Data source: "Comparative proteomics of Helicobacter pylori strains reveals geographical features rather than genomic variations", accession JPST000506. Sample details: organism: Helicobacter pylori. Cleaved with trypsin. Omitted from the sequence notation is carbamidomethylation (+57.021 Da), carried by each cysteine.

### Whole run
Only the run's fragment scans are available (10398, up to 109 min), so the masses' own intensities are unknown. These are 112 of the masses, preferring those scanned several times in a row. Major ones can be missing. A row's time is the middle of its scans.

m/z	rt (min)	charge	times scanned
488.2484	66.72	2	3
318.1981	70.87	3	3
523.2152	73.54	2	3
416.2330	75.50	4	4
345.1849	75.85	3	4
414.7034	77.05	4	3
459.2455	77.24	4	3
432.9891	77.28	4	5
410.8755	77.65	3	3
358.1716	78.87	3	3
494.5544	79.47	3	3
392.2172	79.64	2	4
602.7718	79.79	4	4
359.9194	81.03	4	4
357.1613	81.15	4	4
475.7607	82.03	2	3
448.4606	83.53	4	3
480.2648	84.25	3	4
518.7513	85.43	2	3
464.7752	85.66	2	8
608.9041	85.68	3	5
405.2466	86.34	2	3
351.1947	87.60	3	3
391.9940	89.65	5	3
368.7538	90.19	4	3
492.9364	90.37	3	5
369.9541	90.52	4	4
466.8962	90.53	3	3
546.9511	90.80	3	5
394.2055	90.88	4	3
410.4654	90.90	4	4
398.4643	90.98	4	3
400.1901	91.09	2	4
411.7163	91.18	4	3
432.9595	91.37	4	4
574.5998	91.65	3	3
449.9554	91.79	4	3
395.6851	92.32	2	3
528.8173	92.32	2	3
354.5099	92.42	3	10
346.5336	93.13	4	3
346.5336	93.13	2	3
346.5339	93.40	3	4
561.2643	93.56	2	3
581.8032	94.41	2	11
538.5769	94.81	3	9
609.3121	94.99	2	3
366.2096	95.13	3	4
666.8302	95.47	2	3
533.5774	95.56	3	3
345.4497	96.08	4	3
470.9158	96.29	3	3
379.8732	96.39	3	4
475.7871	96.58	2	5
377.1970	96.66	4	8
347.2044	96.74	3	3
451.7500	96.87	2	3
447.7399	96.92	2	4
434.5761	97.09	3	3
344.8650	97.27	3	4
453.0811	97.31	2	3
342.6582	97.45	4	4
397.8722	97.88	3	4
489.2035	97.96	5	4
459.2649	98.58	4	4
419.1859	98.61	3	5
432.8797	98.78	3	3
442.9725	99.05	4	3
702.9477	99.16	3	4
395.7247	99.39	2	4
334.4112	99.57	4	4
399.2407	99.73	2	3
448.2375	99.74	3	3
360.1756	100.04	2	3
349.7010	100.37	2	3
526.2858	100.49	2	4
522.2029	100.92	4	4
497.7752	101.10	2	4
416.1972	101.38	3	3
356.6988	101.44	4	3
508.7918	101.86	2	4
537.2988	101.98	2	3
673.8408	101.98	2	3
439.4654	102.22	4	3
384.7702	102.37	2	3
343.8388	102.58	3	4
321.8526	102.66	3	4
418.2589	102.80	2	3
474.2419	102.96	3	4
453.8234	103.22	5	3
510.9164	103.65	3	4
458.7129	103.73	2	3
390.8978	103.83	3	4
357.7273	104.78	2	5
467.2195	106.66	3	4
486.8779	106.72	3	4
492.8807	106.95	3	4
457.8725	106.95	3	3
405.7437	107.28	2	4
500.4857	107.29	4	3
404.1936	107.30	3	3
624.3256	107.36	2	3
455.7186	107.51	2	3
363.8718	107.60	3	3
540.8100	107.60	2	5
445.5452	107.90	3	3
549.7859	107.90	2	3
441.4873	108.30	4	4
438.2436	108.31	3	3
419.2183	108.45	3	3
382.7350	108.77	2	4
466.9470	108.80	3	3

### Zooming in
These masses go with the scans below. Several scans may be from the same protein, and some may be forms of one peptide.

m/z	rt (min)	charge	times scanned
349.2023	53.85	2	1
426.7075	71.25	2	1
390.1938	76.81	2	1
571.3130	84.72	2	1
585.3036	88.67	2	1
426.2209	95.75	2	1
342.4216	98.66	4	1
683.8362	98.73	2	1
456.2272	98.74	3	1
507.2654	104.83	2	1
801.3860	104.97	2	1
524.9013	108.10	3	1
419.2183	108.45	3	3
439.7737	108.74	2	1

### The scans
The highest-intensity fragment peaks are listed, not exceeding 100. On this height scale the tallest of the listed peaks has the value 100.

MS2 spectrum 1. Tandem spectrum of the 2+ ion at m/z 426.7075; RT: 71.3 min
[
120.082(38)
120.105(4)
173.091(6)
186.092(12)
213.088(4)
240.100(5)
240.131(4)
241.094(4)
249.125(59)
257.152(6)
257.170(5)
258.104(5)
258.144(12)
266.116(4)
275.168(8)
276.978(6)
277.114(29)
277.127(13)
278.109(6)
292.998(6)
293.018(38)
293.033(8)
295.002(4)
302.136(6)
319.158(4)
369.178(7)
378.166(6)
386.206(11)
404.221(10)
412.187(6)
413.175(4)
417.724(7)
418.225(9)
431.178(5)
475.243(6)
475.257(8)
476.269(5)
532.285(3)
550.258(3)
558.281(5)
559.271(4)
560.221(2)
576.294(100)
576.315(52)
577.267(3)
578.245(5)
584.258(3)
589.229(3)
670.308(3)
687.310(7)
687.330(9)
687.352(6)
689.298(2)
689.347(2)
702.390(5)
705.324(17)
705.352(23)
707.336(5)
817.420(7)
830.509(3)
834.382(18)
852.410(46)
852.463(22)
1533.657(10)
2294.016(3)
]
Ion assignments: 120.082: immonium F | 173.091: int TA | 240.100: int EQ-H2O | 249.125: a2+ | 258.104: int EQ | 258.144: y2-NH3+ | 275.168: y2+ | 277.114: b2+ | 302.136: int ETA | 378.166: b3+ | 386.206: y3-H2O+ | 404.221: y3+ | 431.178: b4-H2O+ | 475.257: y4+ | 550.258: a5+ | 558.281: y5-H2O+ | 559.271: y5-NH3+ | 560.221: b5-H2O+ | 576.294: y5+ | 578.245: b5+ | 687.330: y6-H2O+ | 689.298: b6-NH3+ | 705.352: y6+ | 852.410: precursor+
Candidates, best first:
#1 FETAEQK [99%]

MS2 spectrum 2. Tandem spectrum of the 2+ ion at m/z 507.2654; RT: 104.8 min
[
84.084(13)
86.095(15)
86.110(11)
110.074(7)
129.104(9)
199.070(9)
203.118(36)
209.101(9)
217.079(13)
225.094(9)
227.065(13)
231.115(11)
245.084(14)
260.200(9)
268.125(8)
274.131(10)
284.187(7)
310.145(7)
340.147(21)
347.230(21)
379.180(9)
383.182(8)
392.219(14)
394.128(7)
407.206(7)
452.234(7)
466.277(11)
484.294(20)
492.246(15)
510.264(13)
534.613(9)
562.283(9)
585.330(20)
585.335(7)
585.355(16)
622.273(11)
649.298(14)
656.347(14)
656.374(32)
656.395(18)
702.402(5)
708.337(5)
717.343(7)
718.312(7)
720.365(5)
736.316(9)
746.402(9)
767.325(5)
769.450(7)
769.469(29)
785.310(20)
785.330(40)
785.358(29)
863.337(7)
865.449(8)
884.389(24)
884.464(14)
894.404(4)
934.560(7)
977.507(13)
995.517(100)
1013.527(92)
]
Ion assignments: 84.084: immonium K-NH3 | 86.095: immonium L/I | 110.074: immonium H | 129.104: y1-H2O+ | 217.079: a2+ | 227.065: b2-H2O+ | 245.084: b2+ | 260.200: y2+ | 340.147: b3-H2O+ | 347.230: y3+ | 466.277: y4-H2O+ | 484.294: y4+ | 585.335: y5+ | 649.298: b6-H2O+ | 656.374: y6+ | 736.316: b7-H2O+ | 769.450: y7+ | 884.464: y8+ | 1013.527: precursor+
Candidates, best first:
#1 EDLATHSLK [99%]

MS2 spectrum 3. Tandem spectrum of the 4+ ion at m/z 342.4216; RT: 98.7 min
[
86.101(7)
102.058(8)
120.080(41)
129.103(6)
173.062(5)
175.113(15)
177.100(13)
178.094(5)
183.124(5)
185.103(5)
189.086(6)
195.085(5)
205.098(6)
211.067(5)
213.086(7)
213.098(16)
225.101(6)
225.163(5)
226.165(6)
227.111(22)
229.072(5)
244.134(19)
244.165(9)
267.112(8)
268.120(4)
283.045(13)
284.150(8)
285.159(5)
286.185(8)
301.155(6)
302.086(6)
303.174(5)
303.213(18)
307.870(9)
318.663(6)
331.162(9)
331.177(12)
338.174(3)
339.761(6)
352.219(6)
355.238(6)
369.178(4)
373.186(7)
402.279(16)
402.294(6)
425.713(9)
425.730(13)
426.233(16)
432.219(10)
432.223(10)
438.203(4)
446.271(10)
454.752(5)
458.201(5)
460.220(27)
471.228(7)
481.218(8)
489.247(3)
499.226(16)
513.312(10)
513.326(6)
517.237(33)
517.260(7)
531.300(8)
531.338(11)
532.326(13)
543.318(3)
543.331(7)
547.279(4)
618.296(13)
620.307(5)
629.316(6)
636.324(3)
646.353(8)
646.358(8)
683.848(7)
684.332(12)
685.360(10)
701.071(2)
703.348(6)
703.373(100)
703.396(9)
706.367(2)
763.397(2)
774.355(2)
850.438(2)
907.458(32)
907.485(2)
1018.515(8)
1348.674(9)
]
Ion assignments: 102.058: immonium E | 120.080: immonium F | 175.113: y1+ | 177.100: int GF-CO | 205.098: int GF | 227.111: b2-NH3+ | 244.134: b2+ | 284.150: y7+++ | 286.185: y2-NH3+ | 303.174: a3+ | 303.213: y2+ | 331.177: b3+ | 338.174: precursor-NH3++++ | 373.186: int RSE | 402.279: y3+ | 425.730: y7++ | 432.219: a4+ | 460.220: b4+ | 489.247: a5+ | 499.226: b5-H2O+ | 513.312: y4-H2O+ | 517.237: b5+ | 531.338: y4+ | 629.316: y5-NH3+ | 646.353: y5+ | 683.848: precursor++ | 685.360: y6-H2O+ | 703.373: y6+ | 850.438: y7+ | 907.458: y8+ | 1018.515: y9-H2O+
Candidates, best first:
#1 SRSEGFGDEVKR [99%]

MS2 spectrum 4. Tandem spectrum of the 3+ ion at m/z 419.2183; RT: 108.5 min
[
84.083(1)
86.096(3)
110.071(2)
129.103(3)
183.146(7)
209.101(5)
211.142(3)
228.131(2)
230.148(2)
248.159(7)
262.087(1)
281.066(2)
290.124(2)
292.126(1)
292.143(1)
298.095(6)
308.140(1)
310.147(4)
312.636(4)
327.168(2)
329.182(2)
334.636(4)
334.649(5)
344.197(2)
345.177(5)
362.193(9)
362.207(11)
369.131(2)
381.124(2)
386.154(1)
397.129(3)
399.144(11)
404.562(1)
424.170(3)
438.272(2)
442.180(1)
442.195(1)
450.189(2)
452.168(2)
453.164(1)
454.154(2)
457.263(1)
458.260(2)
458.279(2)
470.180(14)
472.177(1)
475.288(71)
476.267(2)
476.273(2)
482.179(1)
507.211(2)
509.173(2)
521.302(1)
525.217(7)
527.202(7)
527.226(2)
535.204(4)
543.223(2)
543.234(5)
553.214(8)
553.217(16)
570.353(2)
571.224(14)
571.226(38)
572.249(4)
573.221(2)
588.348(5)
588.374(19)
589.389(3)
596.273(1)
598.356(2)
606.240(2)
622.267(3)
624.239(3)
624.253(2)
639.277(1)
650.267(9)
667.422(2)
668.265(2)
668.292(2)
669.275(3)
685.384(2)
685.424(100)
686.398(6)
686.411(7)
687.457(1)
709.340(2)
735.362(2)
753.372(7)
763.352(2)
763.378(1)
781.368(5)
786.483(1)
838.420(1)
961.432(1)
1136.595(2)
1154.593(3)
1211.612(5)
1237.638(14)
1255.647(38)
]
Ion assignments: 84.083: immonium K-NH3 | 86.096: immonium L/I | 110.071: immonium H | 129.103: y1-H2O+ | 183.146: int PL-CO | 209.101: int HA | 211.142: int PL | 228.131: int LN | 230.148: y2-H2O+ | 248.159: y2+ | 262.087: b2+ | 292.143: int HAT-H2O | 298.095: int CH | 310.147: int HAT | 329.182: int LNT | 334.649: b6++ | 344.197: y3-H2O+ | 345.177: y3-NH3+ | 362.207: y3+ | 369.131: int CHA | 381.124: b3-H2O+ | 399.144: b3+ | 438.272: int PLLN | 442.180: a4+ | 452.168: b4-H2O+ | 453.164: b4-H2O+ 13C | 457.263: y4-H2O+ | 458.260: y4-NH3+ | 470.180: b4+ | 475.288: y4+ | 543.234: a5+ | 553.217: b5-H2O+ | 570.353: y5-H2O+ | 571.226: b5+ | 588.374: y5+ | 650.267: b6-H2O+ | 667.422: y6-H2O+ | 668.292: b6+ | 685.424: y6+ | 753.372: a7+ | 763.352: b7-H2O+ | 781.368: b7+ | 786.483: y7+ | 1136.595: y10-H2O+ | 1154.593: y10+ | 1255.647: precursor+
Candidates, best first:
#1 TCHATPLLNTK [95%]

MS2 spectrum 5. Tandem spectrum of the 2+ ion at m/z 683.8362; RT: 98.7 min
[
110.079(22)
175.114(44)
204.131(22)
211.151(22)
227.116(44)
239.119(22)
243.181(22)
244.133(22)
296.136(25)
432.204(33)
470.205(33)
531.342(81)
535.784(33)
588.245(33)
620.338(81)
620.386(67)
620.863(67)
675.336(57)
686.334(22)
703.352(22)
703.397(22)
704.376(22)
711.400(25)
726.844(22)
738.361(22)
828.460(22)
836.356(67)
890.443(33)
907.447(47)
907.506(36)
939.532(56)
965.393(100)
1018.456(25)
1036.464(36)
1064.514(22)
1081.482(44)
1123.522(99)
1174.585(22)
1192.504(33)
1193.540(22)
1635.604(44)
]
Same neutral mass as scan 3, at another charge and at about the same time. Shared peaks include scan 3's b2+, y1+, y4+ and y8+.
Ion assignments: 175.114: y1+ | 227.116: b2-NH3+ | 244.133: b2+ | 531.342: y4+ | 588.245: b11-NH3++ | 675.336: precursor-NH3++ | 686.334: y6-NH3+ | 703.352: y6+ | 836.356: b8+ | 890.443: y8-NH3+ | 907.447: y8+ | 965.393: b9+ | 1018.456: y9-H2O+ | 1036.464: y9+ | 1123.522: y10+ | 1174.585: b11-H2O+ | 1192.504: b11+
Candidates, best first:
#1 SRSEGFGDEVKR [99%]

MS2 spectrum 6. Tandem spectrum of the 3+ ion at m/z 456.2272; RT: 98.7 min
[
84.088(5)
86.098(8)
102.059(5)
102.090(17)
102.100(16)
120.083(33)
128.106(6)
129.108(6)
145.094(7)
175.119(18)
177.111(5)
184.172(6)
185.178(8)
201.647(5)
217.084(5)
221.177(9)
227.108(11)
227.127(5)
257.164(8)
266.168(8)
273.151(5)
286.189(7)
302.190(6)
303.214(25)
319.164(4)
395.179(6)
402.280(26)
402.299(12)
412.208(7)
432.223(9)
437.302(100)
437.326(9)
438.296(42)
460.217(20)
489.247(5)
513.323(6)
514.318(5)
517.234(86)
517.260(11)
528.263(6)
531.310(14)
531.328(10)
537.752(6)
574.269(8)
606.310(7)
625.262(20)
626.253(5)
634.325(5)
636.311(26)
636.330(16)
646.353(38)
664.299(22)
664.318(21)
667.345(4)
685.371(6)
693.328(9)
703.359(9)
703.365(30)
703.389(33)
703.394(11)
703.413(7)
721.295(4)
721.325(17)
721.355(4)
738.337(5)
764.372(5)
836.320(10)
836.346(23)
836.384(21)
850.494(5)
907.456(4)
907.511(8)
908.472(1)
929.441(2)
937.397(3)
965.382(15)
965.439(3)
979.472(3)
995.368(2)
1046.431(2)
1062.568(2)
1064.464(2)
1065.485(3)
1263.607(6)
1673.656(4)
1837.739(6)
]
Same neutral mass as scan 5, at another charge and at about the same time. The peaks in common include that scan's b8+, b9+, y1+, y6+ and y8+.
Ion assignments: 120.083: immonium F | 175.119: y1+ | 201.647: y3++ | 217.084: int SE | 227.108: b2-NH3+ | 257.164: y4-H2O++ | 266.168: y4++ | 286.189: y2-NH3+ | 303.214: y2+ | 402.280: y3+ | 432.223: a4+ | 460.217: b4+ | 489.247: a5+ | 513.323: y4-H2O+ | 514.318: y4-NH3+ | 517.234: b5+ | 531.328: y4+ | 636.311: a6+ | 646.353: y5+ | 664.299: b6+ | 685.371: y6-H2O+ | 693.328: a7+ | 703.365: y6+ | 721.325: b7+ | 836.346: b8+ | 907.456: y8+ | 908.472: y8+ 13C | 937.397: a9+ | 965.382: b9+ | 1046.431: b10-H2O+ | 1064.464: b10+
Candidates, best first:
#1 SRSEGFGDEVKR [99%]

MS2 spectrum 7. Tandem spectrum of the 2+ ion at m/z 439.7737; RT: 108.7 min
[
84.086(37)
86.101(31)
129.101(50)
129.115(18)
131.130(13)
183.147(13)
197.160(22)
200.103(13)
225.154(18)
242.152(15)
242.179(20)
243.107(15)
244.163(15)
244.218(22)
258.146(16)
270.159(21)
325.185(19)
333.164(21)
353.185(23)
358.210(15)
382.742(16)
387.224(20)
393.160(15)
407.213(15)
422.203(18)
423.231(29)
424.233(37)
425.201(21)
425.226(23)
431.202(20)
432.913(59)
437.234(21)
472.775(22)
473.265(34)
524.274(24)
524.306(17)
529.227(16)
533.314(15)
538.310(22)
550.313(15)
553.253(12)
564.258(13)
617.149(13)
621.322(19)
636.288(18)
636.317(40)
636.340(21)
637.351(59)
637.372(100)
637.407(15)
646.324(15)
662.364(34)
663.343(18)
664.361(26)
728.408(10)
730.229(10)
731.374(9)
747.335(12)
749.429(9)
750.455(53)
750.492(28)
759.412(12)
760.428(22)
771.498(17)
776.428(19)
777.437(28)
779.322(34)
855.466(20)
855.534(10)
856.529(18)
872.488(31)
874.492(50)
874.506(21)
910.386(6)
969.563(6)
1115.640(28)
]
Ion assignments: 129.115: immonium R | 225.154: b2-NH3+ | 242.179: b2+ | 407.213: y3-H2O+ | 425.226: y3+ | 524.274: y4+ | 637.372: y5+ | 750.455: y6+
Candidates, best first:
#1 KIIVYSR [90%]

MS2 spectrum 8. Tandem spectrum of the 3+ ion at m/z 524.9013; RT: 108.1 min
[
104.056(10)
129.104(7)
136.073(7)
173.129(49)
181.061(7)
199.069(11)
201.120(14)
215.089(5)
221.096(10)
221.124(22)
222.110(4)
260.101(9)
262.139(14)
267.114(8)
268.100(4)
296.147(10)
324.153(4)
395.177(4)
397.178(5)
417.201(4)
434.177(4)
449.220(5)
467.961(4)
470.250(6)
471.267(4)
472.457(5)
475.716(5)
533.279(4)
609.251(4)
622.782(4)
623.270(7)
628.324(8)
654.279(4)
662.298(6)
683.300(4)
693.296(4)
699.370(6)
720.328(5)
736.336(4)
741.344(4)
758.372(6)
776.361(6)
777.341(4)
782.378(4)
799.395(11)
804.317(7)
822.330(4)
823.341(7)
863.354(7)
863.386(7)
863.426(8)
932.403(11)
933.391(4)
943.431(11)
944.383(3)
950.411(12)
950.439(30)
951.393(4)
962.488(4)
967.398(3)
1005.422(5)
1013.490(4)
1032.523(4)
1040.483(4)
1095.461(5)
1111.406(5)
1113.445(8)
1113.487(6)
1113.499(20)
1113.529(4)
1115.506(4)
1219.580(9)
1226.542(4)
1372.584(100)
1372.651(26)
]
Ion assignments: 129.104: y1-H2O+ | 136.073: immonium Y | 173.129: a2+ | 201.120: b2+ | 262.139: y2+ | 475.716: y8++ | 533.279: y4+ | 622.782: y10++ | 623.270: b6+ | 662.298: y5+ | 736.336: y13++ | 758.372: y6-H2O+ | 776.361: y6+ | 863.386: y7+ | 932.403: y8-H2O+ | 933.391: y8-NH3+ | 950.411: y8+ | 1095.461: y9-H2O+ | 1113.487: y9+ | 1226.542: y10-H2O+ | 1372.584: y12+
Candidates, best first:
#1 TVGAMYSSNERDDK [99%]

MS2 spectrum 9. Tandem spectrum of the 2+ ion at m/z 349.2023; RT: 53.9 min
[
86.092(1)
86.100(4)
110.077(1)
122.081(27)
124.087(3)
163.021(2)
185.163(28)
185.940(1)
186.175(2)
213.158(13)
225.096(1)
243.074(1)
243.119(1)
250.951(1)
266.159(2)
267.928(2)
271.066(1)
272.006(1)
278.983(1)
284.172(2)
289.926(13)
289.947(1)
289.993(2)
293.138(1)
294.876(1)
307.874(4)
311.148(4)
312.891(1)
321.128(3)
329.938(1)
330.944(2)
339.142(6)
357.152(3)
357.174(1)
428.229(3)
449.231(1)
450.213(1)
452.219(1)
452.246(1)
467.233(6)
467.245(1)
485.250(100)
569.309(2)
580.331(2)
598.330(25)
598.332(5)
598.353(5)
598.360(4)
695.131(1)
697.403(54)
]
Ion assignments: 185.163: a2+ | 213.158: b2+ | 225.096: int SH | 243.119: y5++ | 266.159: y2-H2O+ | 284.172: y2+ | 339.142: int GGSH | 428.229: y4+ | 467.233: y5-H2O+ | 485.250: y5+ | 580.331: y6-H2O+ | 598.330: y6+ | 697.403: precursor+
Candidates, best first:
#1 VLGGSHK [95%]

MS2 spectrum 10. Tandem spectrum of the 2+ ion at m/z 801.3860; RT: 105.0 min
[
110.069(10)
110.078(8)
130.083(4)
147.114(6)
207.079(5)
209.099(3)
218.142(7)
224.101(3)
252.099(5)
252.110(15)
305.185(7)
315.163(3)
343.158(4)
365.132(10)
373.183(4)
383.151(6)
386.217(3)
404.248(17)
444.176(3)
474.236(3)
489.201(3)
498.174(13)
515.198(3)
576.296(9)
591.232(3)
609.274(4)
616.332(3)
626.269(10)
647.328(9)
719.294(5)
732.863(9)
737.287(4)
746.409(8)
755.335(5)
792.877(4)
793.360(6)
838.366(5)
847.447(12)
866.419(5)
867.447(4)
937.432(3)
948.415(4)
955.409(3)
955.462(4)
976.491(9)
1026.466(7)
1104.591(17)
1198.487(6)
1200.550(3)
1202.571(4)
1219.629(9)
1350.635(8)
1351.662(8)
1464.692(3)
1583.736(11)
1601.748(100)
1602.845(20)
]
Ion assignments: 110.069: immonium H | 130.083: y1-NH3+ | 147.114: y1+ | 218.142: y2+ | 252.110: b2+ | 305.185: y3+ | 315.163: y7-H2O++ | 343.158: int VAGD | 365.132: b3-H2O+ | 383.151: b3+ | 404.248: y4+ | 498.174: b4+ | 576.296: y6+ | 591.232: b11-NH3++ | 626.269: b5+ | 647.328: y7+ | 732.863: y14++ | 737.287: b6-H2O+ | 746.409: y8+ | 755.335: b6+ | 792.877: precursor-NH3++ | 838.366: b7-H2O+ | 847.447: y9+ | 937.432: b8-H2O+ | 955.409: b8+ | 976.491: y10+ | 1026.466: b9+ | 1104.591: y11+ | 1198.487: b11+ | 1202.571: y12-NH3+ | 1219.629: y12+ | 1350.635: y13+ | 1464.692: y14+ | 1601.748: precursor+
Candidates, best first:
#1 HNMDKETVAGDVSAK [90%]

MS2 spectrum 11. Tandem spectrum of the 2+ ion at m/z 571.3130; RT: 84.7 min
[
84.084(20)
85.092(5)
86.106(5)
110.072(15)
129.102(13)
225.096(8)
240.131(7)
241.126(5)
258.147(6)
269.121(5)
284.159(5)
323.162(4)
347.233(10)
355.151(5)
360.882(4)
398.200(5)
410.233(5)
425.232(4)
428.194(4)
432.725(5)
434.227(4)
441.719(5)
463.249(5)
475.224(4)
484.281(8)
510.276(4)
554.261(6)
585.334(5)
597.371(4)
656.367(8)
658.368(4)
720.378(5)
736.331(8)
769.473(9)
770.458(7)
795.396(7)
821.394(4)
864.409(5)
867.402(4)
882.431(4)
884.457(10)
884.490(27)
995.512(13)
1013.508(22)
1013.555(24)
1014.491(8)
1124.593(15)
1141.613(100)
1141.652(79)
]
Relative to scan 2, the neutral mass is about 128.10 Da heavier. Shared peaks include scan 2's y3+, y4+, y5+ and y6+.
Ion assignments: 110.072: immonium H | 129.102: y1-H2O+ | 240.131: b2-H2O+ | 241.126: b2-NH3+ | 258.147: b2+ | 284.159: y5-H2O++ | 347.233: y3+ | 355.151: b3-H2O+ | 398.200: b7++ | 432.725: b8-H2O++ | 434.227: y8-NH3++ | 441.719: b8++ | 484.281: y4+ | 585.334: y5+ | 656.367: y6+ | 769.473: y7+ | 795.396: b7+ | 864.409: b8-H2O+ | 882.431: b8+ | 884.490: y8+ | 995.512: b9+ | 1013.508: y9+ | 1141.613: precursor+
Candidates, best first:
#1 KEDLATHSLK [99%]

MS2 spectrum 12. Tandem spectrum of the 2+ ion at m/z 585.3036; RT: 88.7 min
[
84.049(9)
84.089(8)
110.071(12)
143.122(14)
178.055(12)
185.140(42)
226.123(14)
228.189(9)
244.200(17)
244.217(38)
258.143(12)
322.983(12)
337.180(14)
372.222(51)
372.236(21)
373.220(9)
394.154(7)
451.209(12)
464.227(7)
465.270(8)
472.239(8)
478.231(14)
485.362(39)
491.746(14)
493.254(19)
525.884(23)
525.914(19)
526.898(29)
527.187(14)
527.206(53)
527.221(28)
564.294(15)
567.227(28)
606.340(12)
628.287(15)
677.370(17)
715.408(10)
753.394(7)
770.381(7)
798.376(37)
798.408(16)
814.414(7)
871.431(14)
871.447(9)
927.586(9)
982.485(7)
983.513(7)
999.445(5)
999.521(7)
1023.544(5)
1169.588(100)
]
Ion assignments: 110.071: immonium H | 143.122: a2+ | 258.143: y2-NH3+ | 372.222: y3+ | 373.220: y3+ 13C | 491.746: y9-NH3++ | 493.254: b5+ | 564.294: b6+ | 606.340: y5+ | 677.370: y6+ | 798.376: b8+ | 814.414: y7+ | 871.447: y8+ | 982.485: y9-NH3+ | 999.521: y9+ | 1023.544: b10+
Candidates, best first:
#1 GIQGHAAYPQK [99%]

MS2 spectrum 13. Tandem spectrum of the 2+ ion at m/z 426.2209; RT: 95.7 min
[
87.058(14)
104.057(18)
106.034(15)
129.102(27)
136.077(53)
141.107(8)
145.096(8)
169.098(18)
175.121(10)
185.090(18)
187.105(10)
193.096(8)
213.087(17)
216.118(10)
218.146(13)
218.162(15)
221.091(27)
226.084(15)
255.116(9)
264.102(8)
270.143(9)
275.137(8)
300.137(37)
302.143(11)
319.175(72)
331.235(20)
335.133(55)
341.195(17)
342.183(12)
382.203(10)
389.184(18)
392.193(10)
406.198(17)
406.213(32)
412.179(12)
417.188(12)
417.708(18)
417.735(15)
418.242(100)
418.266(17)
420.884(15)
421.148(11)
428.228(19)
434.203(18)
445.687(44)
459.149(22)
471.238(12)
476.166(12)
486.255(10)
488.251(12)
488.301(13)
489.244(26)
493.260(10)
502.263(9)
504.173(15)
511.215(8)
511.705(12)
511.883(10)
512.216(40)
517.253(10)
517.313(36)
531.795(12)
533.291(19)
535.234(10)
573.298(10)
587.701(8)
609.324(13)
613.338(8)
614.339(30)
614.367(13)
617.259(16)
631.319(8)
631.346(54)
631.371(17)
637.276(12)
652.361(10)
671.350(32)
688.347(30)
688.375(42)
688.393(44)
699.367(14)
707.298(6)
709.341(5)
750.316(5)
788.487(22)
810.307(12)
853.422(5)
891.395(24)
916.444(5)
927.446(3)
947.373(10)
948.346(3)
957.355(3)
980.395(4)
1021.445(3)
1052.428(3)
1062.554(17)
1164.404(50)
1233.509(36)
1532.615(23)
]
Ion assignments: 87.058: immonium N | 136.077: immonium Y | 175.121: y1+ | 193.096: a2+ | 221.091: b2+ | 302.143: y3-NH3+ | 319.175: y3+ | 335.133: b3+ | 406.213: a4+ | 417.188: b4-NH3+ | 417.708: precursor-NH3++ | 418.242: y4+ | 434.203: b4+ | 517.313: y5+ | 533.291: b5+ | 613.338: y6-H2O+ | 614.339: y6-NH3+ | 631.346: y6+ | 671.350: y7-NH3+ | 688.375: y7+
Candidates, best first:
#1 YGNVVGSR [99%]

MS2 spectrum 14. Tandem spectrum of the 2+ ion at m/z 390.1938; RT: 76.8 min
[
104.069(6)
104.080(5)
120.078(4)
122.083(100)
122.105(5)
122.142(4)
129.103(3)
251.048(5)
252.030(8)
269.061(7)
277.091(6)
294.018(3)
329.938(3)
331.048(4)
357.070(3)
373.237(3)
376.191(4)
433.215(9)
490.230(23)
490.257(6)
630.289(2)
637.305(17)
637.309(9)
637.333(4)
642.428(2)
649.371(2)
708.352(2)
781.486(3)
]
Ion assignments: 376.191: y4+ | 433.215: y5+ | 490.230: y6+ | 637.305: y7+ | 708.352: y8+
Candidates, best first:
#1 AAFGGSGGR [95%]

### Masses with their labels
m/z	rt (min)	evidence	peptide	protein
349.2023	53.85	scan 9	VLGGSHK	rplN
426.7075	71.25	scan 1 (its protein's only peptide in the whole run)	FETAEQK	DNA-binding protein HU (A0ABD7CCD5) (rests on one peptide)
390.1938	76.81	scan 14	AAFGGSGGR	KRT2 of Homo sapiens (or a close relative), a contaminant
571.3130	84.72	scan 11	KEDLATHSLK	mnmA
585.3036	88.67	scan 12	GIQGHAAYPQK	a variant or close relative of dapE
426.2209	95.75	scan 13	YGNVVGSR	pseB
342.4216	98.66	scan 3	SRSEGFGDEVKR	gatA
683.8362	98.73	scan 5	SRSEGFGDEVKR	gatA
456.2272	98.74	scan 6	SRSEGFGDEVKR	gatA
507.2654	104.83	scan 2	EDLATHSLK	mnmA
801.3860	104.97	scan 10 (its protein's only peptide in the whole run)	HNMDKETVAGDVSAK	Peptidoglycan-binding protein (A0A1Q9JC45) (rests on one peptide)
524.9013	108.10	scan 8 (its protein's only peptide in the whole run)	TVGAMYSSNERDDK	Restriction endonuclease (A0A496H4I5) (rests on one peptide)
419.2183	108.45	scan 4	TCHATPLLNTK	a variant or close relative of dapE
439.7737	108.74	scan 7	KIIVYSR	pseB

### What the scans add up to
- Scans 2 and 11: 2 peptides of tRNA-specific 2-thiouridylase MnmA (mnmA, Q9ZJQ0). These scans cover residues 264-273 of its 342 residues.
- Scans 4 and 12: 2 peptides of Succinyl-diaminopimelate desuccinylase (dapE, A0AAE7PE17) or of its close relatives.
- Scans 7 and 13: 2 peptides of UDP-N-acetylglucosamine 4,6-dehydratase (inverting) (pseB, O25511). These scans cover residues 38-44 and 171-178 of its 333 residues.